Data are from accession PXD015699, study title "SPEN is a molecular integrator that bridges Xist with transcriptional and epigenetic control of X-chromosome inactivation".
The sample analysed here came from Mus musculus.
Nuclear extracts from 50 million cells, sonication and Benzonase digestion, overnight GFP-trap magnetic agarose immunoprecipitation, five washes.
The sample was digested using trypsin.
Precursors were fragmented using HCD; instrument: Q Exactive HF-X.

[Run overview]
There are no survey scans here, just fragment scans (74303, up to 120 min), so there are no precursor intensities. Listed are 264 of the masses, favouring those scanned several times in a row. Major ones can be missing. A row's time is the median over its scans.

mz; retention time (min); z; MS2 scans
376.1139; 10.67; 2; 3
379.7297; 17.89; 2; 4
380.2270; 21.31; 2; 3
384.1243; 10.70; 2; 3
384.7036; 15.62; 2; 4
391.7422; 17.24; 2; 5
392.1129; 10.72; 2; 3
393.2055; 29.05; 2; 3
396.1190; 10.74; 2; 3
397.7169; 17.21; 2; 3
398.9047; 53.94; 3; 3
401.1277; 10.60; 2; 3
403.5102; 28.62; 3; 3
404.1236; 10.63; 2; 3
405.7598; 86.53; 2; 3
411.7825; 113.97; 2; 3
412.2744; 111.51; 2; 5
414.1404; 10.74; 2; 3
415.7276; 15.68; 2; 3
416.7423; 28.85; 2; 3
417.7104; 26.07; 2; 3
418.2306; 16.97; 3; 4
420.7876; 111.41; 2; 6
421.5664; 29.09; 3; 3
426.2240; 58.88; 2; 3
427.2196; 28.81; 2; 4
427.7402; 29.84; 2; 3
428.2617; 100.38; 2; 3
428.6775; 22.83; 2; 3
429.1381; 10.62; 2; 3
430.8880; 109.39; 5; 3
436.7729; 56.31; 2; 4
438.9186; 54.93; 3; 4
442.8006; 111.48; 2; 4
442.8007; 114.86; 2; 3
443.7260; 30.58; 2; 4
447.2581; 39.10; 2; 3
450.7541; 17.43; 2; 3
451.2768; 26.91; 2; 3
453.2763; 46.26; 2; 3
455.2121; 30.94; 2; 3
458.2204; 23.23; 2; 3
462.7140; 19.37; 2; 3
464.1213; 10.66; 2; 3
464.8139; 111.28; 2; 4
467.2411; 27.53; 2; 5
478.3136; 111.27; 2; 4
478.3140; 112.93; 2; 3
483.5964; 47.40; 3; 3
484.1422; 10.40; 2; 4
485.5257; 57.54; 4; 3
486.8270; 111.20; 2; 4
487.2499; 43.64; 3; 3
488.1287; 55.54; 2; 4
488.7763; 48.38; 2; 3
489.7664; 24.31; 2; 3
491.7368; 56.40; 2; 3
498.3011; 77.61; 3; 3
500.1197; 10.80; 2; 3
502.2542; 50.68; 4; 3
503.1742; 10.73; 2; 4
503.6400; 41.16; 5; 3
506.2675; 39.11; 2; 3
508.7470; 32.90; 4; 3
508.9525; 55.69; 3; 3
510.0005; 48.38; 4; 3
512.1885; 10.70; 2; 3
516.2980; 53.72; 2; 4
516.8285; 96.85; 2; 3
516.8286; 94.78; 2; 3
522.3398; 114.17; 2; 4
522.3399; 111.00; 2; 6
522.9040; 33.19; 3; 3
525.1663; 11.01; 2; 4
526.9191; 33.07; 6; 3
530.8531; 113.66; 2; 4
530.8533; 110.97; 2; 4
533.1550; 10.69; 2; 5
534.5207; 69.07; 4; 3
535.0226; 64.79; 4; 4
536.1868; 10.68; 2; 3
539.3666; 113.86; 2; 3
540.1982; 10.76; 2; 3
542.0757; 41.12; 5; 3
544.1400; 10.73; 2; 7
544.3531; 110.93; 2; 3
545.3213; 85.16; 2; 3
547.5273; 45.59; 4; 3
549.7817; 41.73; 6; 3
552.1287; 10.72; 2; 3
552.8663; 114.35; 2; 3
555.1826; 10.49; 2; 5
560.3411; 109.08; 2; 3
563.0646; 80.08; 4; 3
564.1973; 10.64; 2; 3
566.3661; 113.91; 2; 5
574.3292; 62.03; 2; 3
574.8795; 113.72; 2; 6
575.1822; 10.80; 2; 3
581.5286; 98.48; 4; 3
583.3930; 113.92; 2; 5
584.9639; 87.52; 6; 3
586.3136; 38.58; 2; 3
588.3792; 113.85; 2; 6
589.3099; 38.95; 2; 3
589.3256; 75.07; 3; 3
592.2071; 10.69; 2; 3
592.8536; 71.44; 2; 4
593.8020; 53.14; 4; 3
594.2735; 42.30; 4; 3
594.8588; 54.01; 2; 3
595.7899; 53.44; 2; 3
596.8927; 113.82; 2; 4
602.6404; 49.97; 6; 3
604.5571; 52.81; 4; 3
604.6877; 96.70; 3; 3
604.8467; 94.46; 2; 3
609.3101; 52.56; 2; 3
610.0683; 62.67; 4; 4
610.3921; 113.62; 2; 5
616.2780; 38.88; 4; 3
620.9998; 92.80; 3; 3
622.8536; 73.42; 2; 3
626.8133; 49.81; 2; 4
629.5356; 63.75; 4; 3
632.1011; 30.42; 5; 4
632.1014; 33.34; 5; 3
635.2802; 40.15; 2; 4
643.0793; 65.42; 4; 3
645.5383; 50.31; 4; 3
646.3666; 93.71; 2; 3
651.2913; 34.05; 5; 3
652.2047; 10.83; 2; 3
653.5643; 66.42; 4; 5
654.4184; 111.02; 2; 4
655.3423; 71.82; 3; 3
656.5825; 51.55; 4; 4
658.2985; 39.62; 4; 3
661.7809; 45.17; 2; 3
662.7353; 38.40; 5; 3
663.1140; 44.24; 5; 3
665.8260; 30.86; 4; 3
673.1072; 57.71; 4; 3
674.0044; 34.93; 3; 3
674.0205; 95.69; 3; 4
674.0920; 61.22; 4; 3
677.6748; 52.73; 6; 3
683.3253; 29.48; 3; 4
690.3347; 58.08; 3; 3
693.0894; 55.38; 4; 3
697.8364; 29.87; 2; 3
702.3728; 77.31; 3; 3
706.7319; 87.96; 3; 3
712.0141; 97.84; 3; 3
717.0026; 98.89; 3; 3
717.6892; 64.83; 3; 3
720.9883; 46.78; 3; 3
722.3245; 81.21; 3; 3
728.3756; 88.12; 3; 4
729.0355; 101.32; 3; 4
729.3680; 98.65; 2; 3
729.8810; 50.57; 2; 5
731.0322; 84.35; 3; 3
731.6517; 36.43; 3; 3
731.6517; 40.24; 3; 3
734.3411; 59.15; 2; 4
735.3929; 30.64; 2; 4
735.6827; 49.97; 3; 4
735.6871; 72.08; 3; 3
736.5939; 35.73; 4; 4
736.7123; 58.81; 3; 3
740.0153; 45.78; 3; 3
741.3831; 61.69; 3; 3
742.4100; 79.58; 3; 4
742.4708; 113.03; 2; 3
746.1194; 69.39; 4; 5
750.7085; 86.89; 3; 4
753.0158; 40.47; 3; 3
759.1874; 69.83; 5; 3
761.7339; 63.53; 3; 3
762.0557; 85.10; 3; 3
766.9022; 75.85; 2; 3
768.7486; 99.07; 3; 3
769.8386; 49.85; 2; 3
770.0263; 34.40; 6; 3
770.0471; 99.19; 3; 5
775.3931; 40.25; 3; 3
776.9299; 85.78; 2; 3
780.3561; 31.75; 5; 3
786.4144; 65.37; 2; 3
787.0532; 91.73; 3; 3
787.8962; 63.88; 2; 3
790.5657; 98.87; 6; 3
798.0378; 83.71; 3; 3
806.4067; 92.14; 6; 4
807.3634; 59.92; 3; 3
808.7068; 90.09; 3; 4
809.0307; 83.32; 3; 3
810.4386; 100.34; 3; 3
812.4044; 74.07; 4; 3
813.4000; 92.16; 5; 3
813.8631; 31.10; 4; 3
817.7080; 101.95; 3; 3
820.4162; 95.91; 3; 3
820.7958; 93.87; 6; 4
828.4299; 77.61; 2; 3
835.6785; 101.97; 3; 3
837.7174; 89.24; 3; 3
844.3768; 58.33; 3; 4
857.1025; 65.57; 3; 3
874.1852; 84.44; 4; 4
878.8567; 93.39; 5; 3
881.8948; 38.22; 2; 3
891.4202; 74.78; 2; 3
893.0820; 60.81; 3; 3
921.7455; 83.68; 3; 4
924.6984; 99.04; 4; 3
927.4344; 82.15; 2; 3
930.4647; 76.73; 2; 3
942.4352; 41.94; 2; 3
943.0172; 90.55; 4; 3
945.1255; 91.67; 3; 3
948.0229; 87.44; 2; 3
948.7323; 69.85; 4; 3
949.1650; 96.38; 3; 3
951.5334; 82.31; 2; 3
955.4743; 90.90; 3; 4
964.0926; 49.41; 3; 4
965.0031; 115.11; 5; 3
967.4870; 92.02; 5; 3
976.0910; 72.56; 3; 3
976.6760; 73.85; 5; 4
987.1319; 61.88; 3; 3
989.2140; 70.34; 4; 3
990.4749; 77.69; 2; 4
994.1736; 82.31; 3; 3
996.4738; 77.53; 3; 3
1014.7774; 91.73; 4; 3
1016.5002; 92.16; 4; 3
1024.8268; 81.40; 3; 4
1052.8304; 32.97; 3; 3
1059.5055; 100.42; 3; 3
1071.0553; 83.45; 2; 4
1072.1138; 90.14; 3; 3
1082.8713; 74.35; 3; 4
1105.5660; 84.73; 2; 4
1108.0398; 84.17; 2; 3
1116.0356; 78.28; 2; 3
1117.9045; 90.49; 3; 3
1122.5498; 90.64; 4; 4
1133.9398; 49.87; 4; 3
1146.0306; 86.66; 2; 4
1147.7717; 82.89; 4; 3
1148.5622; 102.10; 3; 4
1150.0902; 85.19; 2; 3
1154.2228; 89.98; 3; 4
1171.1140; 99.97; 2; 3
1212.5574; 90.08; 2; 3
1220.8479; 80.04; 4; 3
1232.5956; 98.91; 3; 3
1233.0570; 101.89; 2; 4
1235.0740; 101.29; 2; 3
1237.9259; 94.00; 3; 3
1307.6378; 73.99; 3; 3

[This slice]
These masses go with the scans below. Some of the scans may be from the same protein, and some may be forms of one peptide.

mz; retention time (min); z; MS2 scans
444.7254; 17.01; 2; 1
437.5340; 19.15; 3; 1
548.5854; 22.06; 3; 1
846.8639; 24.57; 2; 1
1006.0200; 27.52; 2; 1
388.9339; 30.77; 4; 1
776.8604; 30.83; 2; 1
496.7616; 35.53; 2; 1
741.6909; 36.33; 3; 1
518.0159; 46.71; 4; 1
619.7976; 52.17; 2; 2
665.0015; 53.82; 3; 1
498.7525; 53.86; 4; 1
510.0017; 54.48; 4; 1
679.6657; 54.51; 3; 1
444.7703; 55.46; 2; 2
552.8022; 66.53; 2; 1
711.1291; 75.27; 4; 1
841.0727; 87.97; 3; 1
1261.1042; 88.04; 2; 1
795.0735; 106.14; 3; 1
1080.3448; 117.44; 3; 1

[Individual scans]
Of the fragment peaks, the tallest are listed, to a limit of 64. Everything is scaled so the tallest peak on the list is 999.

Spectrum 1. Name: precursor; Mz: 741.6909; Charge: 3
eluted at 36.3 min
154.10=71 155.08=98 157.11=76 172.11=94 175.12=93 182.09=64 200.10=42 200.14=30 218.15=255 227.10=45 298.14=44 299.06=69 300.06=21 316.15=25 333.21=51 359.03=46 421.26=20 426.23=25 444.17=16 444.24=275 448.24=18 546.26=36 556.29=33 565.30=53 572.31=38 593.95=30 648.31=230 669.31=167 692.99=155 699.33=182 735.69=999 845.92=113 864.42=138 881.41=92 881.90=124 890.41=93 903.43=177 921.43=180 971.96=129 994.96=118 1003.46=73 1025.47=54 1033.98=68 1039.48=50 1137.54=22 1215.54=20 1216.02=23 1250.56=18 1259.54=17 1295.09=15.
Assignment: RPYEVDGRRDDAYWPEAK
Est. probability: 90%
Other contenders: none in contention
Source protein: Scaffold attachment factor B1 (Safb, D3YXK2)
Annotation: {"200.14": "y2-18", "218.15": "y2", "227.10": "internal-PE", "298.14": "internal-PEA", "426.23": "y4-18", "444.24": "y4", "546.26": "b4", "556.29": "b9-18^2", "565.30": "b9^2", "735.69": "parent-18^3", "864.42": "y7", "881.41": "b14-18^2", "881.90": "b14-17^2", "890.41": "b14^2", "994.96": "b16-17^2", "1003.46": "b16^2", "1025.47": "y17-17^2", "1033.98": "y17^2", "1250.56": "y10"}

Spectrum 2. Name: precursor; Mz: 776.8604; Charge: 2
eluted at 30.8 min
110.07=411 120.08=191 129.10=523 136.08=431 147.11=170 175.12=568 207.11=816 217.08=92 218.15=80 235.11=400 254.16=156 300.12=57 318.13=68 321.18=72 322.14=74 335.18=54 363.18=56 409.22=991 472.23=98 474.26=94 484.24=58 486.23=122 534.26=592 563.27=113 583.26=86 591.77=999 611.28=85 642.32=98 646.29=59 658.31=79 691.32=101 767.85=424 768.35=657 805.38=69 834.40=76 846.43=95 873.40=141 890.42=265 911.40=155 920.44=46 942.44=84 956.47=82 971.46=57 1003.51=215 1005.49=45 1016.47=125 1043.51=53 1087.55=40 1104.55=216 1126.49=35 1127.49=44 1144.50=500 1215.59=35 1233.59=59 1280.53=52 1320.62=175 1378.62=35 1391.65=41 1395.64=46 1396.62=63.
Assignment: AALDDRYHSDFSR
Est. probability: 99%
Other contenders: none in contention
Source protein: Scaffold attachment factor B1 (Safb, D3YXK2)
Annotation: {"110.07": "immonium H", "120.08": "immonium F", "136.08": "immonium Y", "175.12": "y1", "409.22": "y3", "534.26": "y8^2", "583.26": "y9-17^2", "591.77": "y9^2", "611.28": "y5", "642.32": "b6", "646.29": "b11^2", "767.85": "parent-18^2", "768.35": "parent-17^2", "805.38": "b7", "911.40": "y7", "942.44": "b8", "1126.49": "b10-18", "1127.49": "b10-17", "1144.50": "b10", "1280.53": "y10-17", "1378.62": "b12"}
Probable co-eluting peptide: SFESKPSAHLPAGHHSEPAKPVHSQSQPNFSSYSSK, 5+, precursor 775.78. Ions: y1 147.11, b2 235.11, y3 321.18, y4 484.24, y6 658.31, b8 834.40, b9 971.46, y9 1016.47

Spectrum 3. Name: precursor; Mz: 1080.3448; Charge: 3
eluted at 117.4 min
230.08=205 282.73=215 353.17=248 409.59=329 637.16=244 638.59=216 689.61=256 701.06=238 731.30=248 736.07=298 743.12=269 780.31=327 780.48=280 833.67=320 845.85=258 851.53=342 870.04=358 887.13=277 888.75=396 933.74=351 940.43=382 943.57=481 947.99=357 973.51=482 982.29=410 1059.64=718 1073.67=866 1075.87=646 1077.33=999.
Assignment: unassigned

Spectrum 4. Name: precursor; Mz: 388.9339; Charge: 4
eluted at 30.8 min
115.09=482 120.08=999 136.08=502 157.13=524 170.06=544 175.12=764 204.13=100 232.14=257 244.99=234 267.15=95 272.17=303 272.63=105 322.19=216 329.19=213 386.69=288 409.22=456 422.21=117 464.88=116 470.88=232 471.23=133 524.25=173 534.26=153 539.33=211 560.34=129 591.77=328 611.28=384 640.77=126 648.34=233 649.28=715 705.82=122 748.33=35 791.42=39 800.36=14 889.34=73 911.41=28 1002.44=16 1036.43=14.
The same neutral mass as scan 2, at another charge and at about the same time. Recurring here: scan 2's y1, y3, y5, y7, y8^2 and y9^2.
Assignment: AALDDRYHSDFSR
Est. probability: 99%
Other contenders: none in contention
Source protein: Scaffold attachment factor B1 (Safb, D3YXK2)
Annotation: {"115.09": "a2", "120.08": "immonium F", "136.08": "immonium Y", "175.12": "y1", "409.22": "y3", "470.88": "y11^3", "524.25": "y4", "534.26": "y8^2", "591.77": "y9^2", "611.28": "y5", "640.77": "y10-17^2", "649.28": "y10^2", "705.82": "y11^2", "748.33": "y6", "911.41": "y7"}

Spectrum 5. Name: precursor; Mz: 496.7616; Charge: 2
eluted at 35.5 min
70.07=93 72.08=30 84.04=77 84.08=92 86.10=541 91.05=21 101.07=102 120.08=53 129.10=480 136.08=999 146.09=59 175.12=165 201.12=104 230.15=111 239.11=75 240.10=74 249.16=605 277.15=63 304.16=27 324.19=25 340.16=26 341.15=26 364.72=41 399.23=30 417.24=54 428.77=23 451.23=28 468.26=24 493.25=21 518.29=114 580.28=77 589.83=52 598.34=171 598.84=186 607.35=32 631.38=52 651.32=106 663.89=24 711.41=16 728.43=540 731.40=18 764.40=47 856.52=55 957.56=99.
Assignment: EVIASGNFR
Est. probability: 99%
Other contenders: none in contention
Source protein: F-box only protein 5 (Fbxo5, Q7TSG3)
Annotation: {"72.08": "immonium V", "84.04": "immonium E-18", "86.10": "immonium L/I", "120.08": "immonium F", "175.12": "y1", "201.12": "a2", "324.19": "b3-18", "493.25": "y4", "580.28": "y5", "651.32": "y6", "764.40": "y7"}
Probable co-eluting peptide: YIQQTKPLTLER, 3+, precursor 497.28. Ions: b2 277.15, y2 304.16, y3 417.24, y4 518.29, y5 631.38, y6 728.43, y7 856.52

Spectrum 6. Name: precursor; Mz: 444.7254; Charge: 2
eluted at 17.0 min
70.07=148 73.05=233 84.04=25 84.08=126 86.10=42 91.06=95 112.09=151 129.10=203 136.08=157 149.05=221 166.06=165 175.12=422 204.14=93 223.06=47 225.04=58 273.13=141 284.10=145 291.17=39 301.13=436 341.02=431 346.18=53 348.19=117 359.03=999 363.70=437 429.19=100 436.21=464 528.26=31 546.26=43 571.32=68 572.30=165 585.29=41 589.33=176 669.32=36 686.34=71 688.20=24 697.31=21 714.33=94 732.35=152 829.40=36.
Assignment: RWQGGER
Est. probability: 99%
Other contenders: none in contention
Source protein: Scaffold attachment factor B1 (Safb, D3YXK2)
Annotation: {"84.04": "immonium E-18", "112.09": "immonium R-17", "175.12": "y1", "436.21": "parent-17^2", "528.26": "b4", "546.26": "y5", "585.29": "b5", "686.34": "a6", "697.31": "b6-17", "714.33": "b6", "732.35": "y6"}

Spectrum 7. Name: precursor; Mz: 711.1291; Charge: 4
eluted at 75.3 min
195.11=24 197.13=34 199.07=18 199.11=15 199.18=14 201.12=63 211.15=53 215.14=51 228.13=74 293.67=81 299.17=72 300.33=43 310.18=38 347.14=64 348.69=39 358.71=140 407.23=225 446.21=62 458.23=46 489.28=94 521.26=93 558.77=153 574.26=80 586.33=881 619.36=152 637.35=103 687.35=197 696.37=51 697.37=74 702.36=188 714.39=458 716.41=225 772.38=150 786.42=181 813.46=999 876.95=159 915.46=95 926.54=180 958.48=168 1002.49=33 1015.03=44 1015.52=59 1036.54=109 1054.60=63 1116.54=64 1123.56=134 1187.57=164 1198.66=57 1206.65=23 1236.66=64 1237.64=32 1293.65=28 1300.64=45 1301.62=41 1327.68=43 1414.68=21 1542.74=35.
Assignment: KPEKEEFFHQELPLYIPPPIFSR
Est. probability: 90%
Other contenders: none in contention
Source protein: General transcription factor 3C polypeptide 5 (Gtf3c5, Q8R2T8)
Annotation: {"310.18": "y5^2", "358.71": "y6^2", "407.23": "y7^2", "619.36": "y5", "716.41": "y6", "813.46": "y7", "876.95": "b14^2", "926.54": "y8", "958.48": "b15^2", "1015.03": "b16^2", "1300.64": "b10", "1542.74": "b12"}

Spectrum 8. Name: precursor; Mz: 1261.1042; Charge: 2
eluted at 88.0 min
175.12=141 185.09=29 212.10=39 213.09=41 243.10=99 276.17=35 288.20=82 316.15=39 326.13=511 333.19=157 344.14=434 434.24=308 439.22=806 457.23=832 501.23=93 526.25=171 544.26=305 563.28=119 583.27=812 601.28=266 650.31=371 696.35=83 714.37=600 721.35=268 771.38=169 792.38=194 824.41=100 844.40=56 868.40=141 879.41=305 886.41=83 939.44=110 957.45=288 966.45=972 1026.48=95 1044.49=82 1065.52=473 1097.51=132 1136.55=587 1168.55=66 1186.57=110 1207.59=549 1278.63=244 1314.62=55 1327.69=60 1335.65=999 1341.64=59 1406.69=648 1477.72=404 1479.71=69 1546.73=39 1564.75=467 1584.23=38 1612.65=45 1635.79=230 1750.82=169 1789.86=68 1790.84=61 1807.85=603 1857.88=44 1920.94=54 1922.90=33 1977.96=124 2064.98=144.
Assignment: (ac)-AETLSGLGDASAAGAAAVSSAASETGTR
Est. probability: 99%
Other contenders: none in contention
Source protein: Scaffold attachment factor B1 (Safb, D3YXK2)
Annotation: {"175.12": "y1", "243.10": "b2", "276.17": "y2", "316.15": "a3", "326.13": "b3-18", "333.19": "y3", "344.14": "b3", "434.24": "y4", "439.22": "b4-18", "457.23": "b4", "526.25": "b5-18", "544.26": "b5", "563.28": "y5", "583.27": "b6-18", "601.28": "b6", "650.31": "y6", "696.35": "b7-18", "714.37": "b7", "721.35": "y7", "771.38": "b8", "792.38": "y8", "868.40": "b9-18", "879.41": "y9", "886.41": "b9", "939.44": "b10-18", "957.45": "b10", "966.45": "y10", "1026.48": "b11-18", "1044.49": "b11", "1065.52": "y11", "1097.51": "b12-18", "1136.55": "y12", "1168.55": "b13-18", "1186.57": "b13", "1207.59": "y13", "1278.63": "y14", "1314.62": "b15", "1335.65": "y15", "1406.69": "y16", "1477.72": "y17", "1564.75": "y18", "1635.79": "y19", "1750.82": "y20", "1807.85": "y21", "1920.94": "y22", "1977.96": "y23", "2064.98": "y24"}

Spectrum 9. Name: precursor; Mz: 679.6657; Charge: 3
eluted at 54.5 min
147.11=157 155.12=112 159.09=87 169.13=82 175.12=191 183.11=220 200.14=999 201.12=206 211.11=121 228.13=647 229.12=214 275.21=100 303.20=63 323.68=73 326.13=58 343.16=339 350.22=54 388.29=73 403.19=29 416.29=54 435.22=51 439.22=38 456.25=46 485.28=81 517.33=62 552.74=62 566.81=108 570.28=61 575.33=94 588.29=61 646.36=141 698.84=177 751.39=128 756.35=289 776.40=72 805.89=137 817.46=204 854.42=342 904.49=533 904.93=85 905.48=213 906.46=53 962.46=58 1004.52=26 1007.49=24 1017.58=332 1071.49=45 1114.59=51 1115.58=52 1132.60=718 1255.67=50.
Assignment: LDTPVDYFYRPETQHR
Est. probability: 90%
Other contenders: none in contention
Source protein: General transcription factor 3C polypeptide 5 (Gtf3c5, Q8R2T8)
Annotation: {"175.12": "y1", "201.12": "a2", "211.11": "b2-18", "229.12": "b2", "698.84": "y10^2", "756.35": "y11^2", "805.89": "y12^2", "854.42": "y13^2", "904.93": "y14^2", "905.48": "y7-18", "906.46": "y7-17", "962.46": "y15^2"}
Probable co-eluting peptide: NLDLSWNELKK, 2+, precursor 680.37. Ions: y1 147.11, b2 228.13, y2 275.21, b3 343.16, y3 388.29, b4 456.25, y4 517.33, y6 817.46, y7 904.49, y8 1017.58, y9 1132.60

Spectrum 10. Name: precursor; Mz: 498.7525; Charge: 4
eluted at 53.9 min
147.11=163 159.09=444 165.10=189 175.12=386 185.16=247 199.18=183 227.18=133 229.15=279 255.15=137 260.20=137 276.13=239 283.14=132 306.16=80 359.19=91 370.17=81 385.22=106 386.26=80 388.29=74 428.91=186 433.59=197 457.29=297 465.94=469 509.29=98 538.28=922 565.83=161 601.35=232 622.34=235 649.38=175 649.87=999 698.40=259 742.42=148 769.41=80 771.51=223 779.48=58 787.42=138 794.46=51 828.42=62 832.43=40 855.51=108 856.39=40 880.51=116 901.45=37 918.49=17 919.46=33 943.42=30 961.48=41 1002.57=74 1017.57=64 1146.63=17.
Assignment: FQEAWSPEHTYLDKLK
Est. probability: 99%
Other contenders: none in contention
Source protein: MPN domain-containing protein (Mpnd, Q3TV65)
Annotation: {"147.11": "y1", "159.09": "immonium W", "260.20": "y2", "276.13": "b2", "388.29": "y3", "509.29": "y8^2", "622.34": "y10^2", "880.51": "y7", "1017.57": "y8", "1146.63": "y9"}

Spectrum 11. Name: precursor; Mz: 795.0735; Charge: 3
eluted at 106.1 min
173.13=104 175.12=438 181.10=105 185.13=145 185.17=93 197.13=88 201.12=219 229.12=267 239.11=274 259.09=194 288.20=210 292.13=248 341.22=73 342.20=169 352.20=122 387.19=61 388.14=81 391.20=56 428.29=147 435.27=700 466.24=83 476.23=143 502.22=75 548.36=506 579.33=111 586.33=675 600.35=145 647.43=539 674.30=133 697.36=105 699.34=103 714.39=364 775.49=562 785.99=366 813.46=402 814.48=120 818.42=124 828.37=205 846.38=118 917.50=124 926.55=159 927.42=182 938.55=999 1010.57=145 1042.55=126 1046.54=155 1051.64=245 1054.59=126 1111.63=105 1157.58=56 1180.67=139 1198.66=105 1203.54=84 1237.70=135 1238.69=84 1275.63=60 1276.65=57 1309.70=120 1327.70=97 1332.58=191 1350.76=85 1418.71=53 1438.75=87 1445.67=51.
Assignment: LGDTDTAATVEEEIYQVLFLR
Est. probability: 99%
Other contenders: none in contention
Source protein: MPN domain-containing protein (Mpnd, Q3TV65)
Annotation: {"173.13": "internal-TV-28", "175.12": "y1", "201.12": "internal-TV", "229.12": "internal-VE", "259.09": "internal-EE", "288.20": "y2", "292.13": "internal-YQ", "341.22": "internal-QVL", "387.19": "b4", "388.14": "internal-EEE", "391.20": "internal-YQV", "435.27": "y3", "502.22": "b5", "548.36": "y4", "647.43": "y5", "674.30": "b7", "775.49": "y6", "828.37": "b9-18", "846.38": "b9", "938.55": "y7", "1051.64": "y8", "1180.67": "y9", "1203.54": "b12", "1309.70": "y10", "1332.58": "b13", "1438.75": "y11", "1445.67": "b14"}

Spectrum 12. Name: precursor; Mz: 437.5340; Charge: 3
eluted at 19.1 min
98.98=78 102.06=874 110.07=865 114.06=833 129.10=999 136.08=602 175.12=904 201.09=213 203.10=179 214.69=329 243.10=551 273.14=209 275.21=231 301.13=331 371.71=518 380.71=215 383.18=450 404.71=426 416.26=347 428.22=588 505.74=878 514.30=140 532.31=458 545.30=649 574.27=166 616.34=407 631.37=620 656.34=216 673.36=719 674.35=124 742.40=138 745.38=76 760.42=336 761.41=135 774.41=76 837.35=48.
Assignment: YHSDFSRQDR
Est. probability: 90%
Other contenders: none in contention
Source protein: Scaffold attachment factor B1 (Safb, D3YXK2)
Annotation: {"110.07": "immonium H", "136.08": "immonium Y", "175.12": "y1", "273.14": "a2", "301.13": "b2", "383.18": "y9^3", "404.71": "y6^2", "505.74": "y8^2", "574.27": "y9^2"}

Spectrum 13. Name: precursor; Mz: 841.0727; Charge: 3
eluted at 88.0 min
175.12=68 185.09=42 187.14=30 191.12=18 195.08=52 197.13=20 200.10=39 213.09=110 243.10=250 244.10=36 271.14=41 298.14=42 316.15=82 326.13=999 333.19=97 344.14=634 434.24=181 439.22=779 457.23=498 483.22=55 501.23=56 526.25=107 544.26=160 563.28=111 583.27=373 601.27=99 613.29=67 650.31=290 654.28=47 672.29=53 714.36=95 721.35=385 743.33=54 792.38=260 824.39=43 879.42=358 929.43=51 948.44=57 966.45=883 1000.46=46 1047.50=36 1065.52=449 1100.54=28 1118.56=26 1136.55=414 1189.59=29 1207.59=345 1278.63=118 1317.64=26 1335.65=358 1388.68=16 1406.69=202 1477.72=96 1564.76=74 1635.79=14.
Same neutral mass as scan 8, in a different charge state and at about the same time. Recurring here: that scan's y12, y13, y14, y15, y16, y17, y18 and y19.
Assignment: (ac)-AETLSGLGDASAAGAAAVSSAASETGTR
Est. probability: 99%
Other contenders: none in contention
Source protein: Scaffold attachment factor B1 (Safb, D3YXK2)
Annotation: {"175.12": "y1", "200.10": "internal-AAG", "243.10": "b2", "271.14": "internal-AAGA", "316.15": "a3", "326.13": "b3-18", "333.19": "y3", "344.14": "b3", "434.24": "y4", "439.22": "b4-18", "457.23": "b4", "526.25": "b5-18", "544.26": "b5", "563.28": "y5", "583.27": "b6-18", "650.31": "y6", "714.36": "b7", "721.35": "y7", "792.38": "y8", "879.42": "y9", "948.44": "y10-18", "966.45": "y10", "1047.50": "y11-18", "1065.52": "y11", "1136.55": "y12", "1189.59": "y13-18", "1207.59": "y13", "1278.63": "y14", "1317.64": "y15-18", "1335.65": "y15", "1388.68": "y16-18", "1406.69": "y16", "1477.72": "y17", "1564.76": "y18", "1635.79": "y19"}

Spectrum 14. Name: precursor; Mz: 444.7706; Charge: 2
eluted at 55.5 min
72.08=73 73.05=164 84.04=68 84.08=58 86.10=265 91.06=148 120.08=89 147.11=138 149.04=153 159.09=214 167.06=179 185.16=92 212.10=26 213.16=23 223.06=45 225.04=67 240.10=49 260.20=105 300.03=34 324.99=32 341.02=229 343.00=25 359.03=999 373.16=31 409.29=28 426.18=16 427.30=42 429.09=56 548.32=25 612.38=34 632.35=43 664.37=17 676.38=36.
Assignment: VLMERLK
Est. probability: 85%
Other contenders: none in contention
Source protein: Scaffold attachment factor B1 (Safb, D3YXK2) (or a close relative)
Annotation: {"72.08": "immonium V", "84.04": "immonium E-18", "84.08": "immonium K-17", "86.10": "immonium L/I", "147.11": "y1", "185.16": "a2", "213.16": "b2", "260.20": "y2", "676.38": "y5"}

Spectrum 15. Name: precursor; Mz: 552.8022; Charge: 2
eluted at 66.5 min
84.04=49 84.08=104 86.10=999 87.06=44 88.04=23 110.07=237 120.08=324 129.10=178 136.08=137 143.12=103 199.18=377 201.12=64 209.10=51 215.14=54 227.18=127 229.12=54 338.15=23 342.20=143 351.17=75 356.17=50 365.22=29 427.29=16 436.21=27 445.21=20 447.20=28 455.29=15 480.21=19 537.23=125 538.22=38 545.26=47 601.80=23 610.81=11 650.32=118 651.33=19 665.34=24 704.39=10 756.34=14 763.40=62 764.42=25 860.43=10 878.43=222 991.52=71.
Assignment: ILDILGETCK
Est. probability: 99%
Other contenders: none in contention
Source protein: Scaffold attachment factor B1 (Safb, D3YXK2) (or a close relative)
Annotation: {"84.04": "immonium E-18", "84.08": "immonium K-17", "86.10": "immonium L/I", "88.04": "immonium D", "129.10": "y1-18", "199.18": "a2", "201.12": "internal-LD-28", "227.18": "b2", "229.12": "internal-LD", "342.20": "b3", "351.17": "y3", "427.29": "a4", "455.29": "b4", "480.21": "y4", "537.23": "y5", "650.32": "y6", "763.40": "y7", "878.43": "y8", "991.52": "y9"}

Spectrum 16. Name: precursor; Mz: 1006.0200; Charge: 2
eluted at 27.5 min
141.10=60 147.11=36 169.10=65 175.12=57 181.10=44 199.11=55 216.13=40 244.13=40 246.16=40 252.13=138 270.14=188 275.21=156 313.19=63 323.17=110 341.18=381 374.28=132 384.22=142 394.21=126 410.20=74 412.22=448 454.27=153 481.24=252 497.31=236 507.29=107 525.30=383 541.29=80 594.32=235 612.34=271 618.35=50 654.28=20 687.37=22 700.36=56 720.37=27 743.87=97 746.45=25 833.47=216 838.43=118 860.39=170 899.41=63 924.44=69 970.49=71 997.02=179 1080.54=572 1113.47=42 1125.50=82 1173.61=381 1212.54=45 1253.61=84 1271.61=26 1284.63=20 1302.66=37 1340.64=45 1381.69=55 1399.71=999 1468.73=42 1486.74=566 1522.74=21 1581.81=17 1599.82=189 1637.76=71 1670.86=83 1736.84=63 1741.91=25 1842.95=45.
Assignment: APTAALSPEPQDSKEDVKK
Est. probability: 99%
Other contenders: none in contention
Source protein: Scaffold attachment factor B1 (Safb, D3YXK2) (or a close relative)
Annotation: {"141.10": "a2", "147.11": "y1", "169.10": "b2", "181.10": "internal-PT-18", "199.11": "internal-PT", "216.13": "internal-SK", "244.13": "internal-TAA", "252.13": "b3-18", "270.14": "b3", "275.21": "y2", "313.19": "a4", "323.17": "b4-18", "341.18": "b4", "374.28": "y3", "384.22": "a5", "394.21": "b5-18", "412.22": "b5", "497.31": "a6", "507.29": "b6-18", "525.30": "b6", "594.32": "b7-18", "612.34": "b7", "618.35": "y5", "654.28": "internal-PEPQDS", "700.36": "y12^2", "743.87": "y13^2", "746.45": "y6", "833.47": "y7", "838.43": "b9", "970.49": "y18^2", "997.02": "parent-18^2", "1173.61": "y10", "1302.66": "y11", "1381.69": "y12-18", "1399.71": "y12", "1468.73": "y13-18", "1486.74": "y13", "1522.74": "b15", "1581.81": "y14-18", "1599.82": "y14", "1637.76": "b16", "1670.86": "y15", "1736.84": "b17", "1741.91": "y16", "1842.95": "y17"}

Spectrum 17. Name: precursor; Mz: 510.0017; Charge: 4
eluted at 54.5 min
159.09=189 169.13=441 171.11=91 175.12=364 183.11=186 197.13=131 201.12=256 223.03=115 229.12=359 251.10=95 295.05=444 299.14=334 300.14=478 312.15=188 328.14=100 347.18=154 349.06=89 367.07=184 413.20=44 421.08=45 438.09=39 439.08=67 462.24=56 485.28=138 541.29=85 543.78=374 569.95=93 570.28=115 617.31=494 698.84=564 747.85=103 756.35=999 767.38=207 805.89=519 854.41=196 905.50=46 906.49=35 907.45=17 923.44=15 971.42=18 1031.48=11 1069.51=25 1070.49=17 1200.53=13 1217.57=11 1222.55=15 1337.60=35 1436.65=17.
The same neutral mass as scan 9, at another charge and at about the same time. Shared peaks include scan 9's b2, y1, y10^2, y11^2, y12^2 and y13^2.
Assignment: LDTPVDYFYRPETQHR
Est. probability: 99%
Other contenders: none in contention
Source protein: General transcription factor 3C polypeptide 5 (Gtf3c5, Q8R2T8)
Annotation: {"169.13": "internal-PV-28", "175.12": "y1", "197.13": "internal-PV", "201.12": "a2", "229.12": "b2", "413.20": "internal-DTPV", "462.24": "y7^2", "541.29": "y4", "543.78": "y8^2", "569.95": "y13^3", "570.28": "y13^3 iso1", "617.31": "y9^2", "698.84": "y10^2", "747.85": "y11-17^2", "756.35": "y11^2", "767.38": "y6", "805.89": "y12^2", "854.41": "y13^2", "1069.51": "y8-17"}

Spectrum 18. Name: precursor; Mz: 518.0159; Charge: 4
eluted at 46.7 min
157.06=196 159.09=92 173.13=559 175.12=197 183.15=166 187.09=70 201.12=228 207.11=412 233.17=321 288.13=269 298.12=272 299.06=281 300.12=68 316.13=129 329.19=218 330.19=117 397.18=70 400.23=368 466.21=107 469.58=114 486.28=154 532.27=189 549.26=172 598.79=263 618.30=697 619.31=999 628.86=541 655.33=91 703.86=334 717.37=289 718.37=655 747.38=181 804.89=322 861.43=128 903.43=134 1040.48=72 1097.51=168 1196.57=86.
Assignment: LSFIDSPIVGHDNKENQR
Est. probability: 99%
Other contenders: none in contention
Source protein: F-box only protein 5 (Fbxo5, Q7TSG3)
Annotation: {"173.13": "a2", "175.12": "y1", "201.12": "b2", "300.12": "internal-DSP", "469.58": "y12^3", "549.26": "y9^2", "598.79": "y10^2", "655.33": "y11^2", "703.86": "y12^2", "747.38": "y13^2", "804.89": "y14^2", "861.43": "y15^2", "903.43": "y7", "1040.48": "y8", "1097.51": "y9", "1196.57": "y10"}
Probable co-eluting peptide: EWVSMAGPR, 2+, precursor 516.75. Ions: b2 316.13, y3 329.19, y4 400.23, y6 618.30, y7 717.37

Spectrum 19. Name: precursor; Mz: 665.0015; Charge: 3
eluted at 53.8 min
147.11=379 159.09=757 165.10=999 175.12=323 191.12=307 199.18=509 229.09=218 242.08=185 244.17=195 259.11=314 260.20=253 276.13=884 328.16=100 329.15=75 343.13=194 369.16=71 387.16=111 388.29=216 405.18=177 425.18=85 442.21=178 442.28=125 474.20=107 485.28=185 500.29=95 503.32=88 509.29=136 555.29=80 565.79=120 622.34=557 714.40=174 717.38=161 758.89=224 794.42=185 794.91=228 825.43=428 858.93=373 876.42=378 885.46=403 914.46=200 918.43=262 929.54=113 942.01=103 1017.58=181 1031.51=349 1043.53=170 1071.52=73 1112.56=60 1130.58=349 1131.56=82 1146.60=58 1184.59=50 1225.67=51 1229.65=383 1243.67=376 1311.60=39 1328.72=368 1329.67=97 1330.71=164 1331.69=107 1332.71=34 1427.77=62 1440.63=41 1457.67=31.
Assignment: FQEAWSPEHTYLDKLK picked at isotope +1
Est. probability: 99%
Other contenders: none in contention
Source protein: MPN domain-containing protein (Mpnd, Q3TV65)
Annotation: {"147.11": "y1", "159.09": "immonium W", "259.11": "b2-17", "260.20": "y2", "276.13": "b2", "329.15": "internal-QEA", "387.16": "b3-18", "388.29": "y3", "405.18": "b3", "442.21": "internal-AWSP", "474.20": "internal-EAWS", "500.29": "y8-18^2", "503.32": "y4", "509.29": "y8^2", "622.34": "y10^2", "758.89": "y12^2", "794.42": "y13^2", "794.91": "y13^2 iso1", "858.93": "y14^2", "1017.58": "y8", "1225.67": "y10-18", "1243.67": "y10", "1330.71": "y11"}

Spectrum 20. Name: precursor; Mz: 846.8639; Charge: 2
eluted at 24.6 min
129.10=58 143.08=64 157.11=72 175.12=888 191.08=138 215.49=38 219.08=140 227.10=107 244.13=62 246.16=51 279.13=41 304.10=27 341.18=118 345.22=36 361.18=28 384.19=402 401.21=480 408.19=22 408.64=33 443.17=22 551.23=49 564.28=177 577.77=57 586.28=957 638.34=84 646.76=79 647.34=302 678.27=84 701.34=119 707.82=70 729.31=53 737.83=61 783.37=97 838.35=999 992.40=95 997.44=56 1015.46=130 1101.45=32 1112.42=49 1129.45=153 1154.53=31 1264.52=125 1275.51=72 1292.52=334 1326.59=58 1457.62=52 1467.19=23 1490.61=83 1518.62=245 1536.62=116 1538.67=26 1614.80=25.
Assignment: SMMGDREGQHYPER
Est. probability: 99%
Other contenders: none in contention
Source protein: Scaffold attachment factor B1 (Safb, D3YXK2)
Annotation: {"157.11": "y1-18", "175.12": "y1", "191.08": "a2", "219.08": "b2", "227.10": "internal-PE", "304.10": "internal-MGD", "384.19": "y3-17", "401.21": "y3", "564.28": "y4", "577.77": "y9-17^2", "586.28": "y9^2", "646.76": "b11^2", "678.27": "b6", "701.34": "y5", "729.31": "y12-17^2", "737.83": "y12^2", "838.35": "parent-17^2", "992.40": "b9", "997.44": "y8-18", "1015.46": "y8", "1112.42": "b10-17", "1129.45": "b10", "1154.53": "y9-17", "1264.52": "a11", "1292.52": "b11", "1326.59": "y11-17", "1457.62": "y12-17", "1518.62": "b13"}

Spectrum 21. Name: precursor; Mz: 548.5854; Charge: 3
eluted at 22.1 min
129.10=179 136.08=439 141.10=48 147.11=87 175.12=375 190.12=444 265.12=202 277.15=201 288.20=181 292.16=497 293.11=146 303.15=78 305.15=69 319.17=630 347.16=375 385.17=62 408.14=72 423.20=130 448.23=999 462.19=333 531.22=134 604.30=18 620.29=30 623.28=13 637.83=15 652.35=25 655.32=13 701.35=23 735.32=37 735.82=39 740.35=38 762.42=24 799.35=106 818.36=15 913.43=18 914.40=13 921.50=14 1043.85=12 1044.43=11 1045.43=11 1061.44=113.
Assignment: QDRFHDFDHRDR
Est. probability: 90%
Other contenders: none in contention
Source protein: Scaffold attachment factor B1 (Safb, D3YXK2)
Annotation: {"175.12": "y1", "292.16": "y4^2", "423.20": "y6^2", "735.32": "b11^2", "735.82": "b11^2 iso1", "799.35": "b6", "1061.44": "b8"}

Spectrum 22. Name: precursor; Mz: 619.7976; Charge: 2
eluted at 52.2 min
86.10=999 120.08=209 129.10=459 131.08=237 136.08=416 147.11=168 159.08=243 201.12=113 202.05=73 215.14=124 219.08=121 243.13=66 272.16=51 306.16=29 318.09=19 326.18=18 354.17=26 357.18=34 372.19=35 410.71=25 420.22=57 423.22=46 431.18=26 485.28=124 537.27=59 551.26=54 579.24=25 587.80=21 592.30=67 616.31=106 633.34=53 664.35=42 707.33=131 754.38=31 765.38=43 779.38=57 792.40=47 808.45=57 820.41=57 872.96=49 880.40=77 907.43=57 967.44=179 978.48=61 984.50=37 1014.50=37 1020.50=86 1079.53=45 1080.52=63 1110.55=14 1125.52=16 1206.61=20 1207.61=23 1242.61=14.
Assignment: SALSDDINFEK
Est. probability: 99%
Other contenders: none in contention
Source protein: Serum response factor-binding protein 1 (Srfbp1, Q9CZ91)
Annotation: {"86.10": "immonium L/I", "120.08": "immonium F", "129.10": "y1-18", "131.08": "a2", "147.11": "y1", "159.08": "b2", "201.12": "internal-LS", "272.16": "b3", "318.09": "internal-SDD", "423.22": "y3", "537.27": "y4", "765.38": "y6", "880.40": "y7", "967.44": "y8", "1080.52": "y9"}

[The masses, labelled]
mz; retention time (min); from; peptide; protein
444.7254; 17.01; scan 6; RWQGGER; Safb
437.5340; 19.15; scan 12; YHSDFSRQDR; Safb
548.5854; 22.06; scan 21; QDRFHDFDHRDR; Safb
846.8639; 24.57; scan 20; SMMGDREGQHYPER; Safb
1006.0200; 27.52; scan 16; APTAALSPEPQDSKEDVKK; Safb (or a close relative)
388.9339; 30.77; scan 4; AALDDRYHSDFSR; Safb
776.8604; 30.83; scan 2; AALDDRYHSDFSR; Safb
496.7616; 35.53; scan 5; EVIASGNFR; Fbxo5
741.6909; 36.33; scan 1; RPYEVDGRRDDAYWPEAK; Safb
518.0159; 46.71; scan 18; LSFIDSPIVGHDNKENQR; Fbxo5
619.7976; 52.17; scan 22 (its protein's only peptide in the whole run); SALSDDINFEK; Srfbp1 (rests on one peptide)
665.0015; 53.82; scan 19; FQEAWSPEHTYLDKLK picked at isotope +1; Mpnd
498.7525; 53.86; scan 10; FQEAWSPEHTYLDKLK; Mpnd
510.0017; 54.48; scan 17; LDTPVDYFYRPETQHR; Gtf3c5
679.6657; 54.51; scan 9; LDTPVDYFYRPETQHR; Gtf3c5
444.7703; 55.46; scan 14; VLMERLK; Safb (or a close relative)
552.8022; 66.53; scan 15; ILDILGETCK; Safb (or a close relative)
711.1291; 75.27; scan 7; KPEKEEFFHQELPLYIPPPIFSR; Gtf3c5
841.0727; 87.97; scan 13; (ac)-AETLSGLGDASAAGAAAVSSAASETGTR; Safb
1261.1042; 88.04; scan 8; (ac)-AETLSGLGDASAAGAAAVSSAASETGTR; Safb
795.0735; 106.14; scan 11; LGDTDTAATVEEEIYQVLFLR; Mpnd
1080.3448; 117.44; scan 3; unassigned; -

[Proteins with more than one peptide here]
- Scans 1, 2, 4, 6, 8, 12, 13, 14, 15, 16, 20 and 21: 10 peptides of Scaffold attachment factor B1 (Safb, D3YXK2). These scans cover residues 2-29, 56-62, 217-226, 360-378, 733-750, 752-776, 792-805 and 870-876 of its 937 residues. 3 of the peptides could also come from a close relative.
- Scans 5 and 18: 2 peptides of F-box only protein 5 (Fbxo5, Q7TSG3). These scans cover residues 84-101 and 197-205 of its 421 residues.
- Scans 7, 9 and 17: 2 peptides of General transcription factor 3C polypeptide 5 (Gtf3c5, Q8R2T8). These scans cover residues 153-191 of its 520 residues.
- Scans 10, 11 and 19: 2 peptides of MPN domain-containing protein (Mpnd, Q3TV65). These scans cover residues 306-326 and 444-459 of its 487 residues.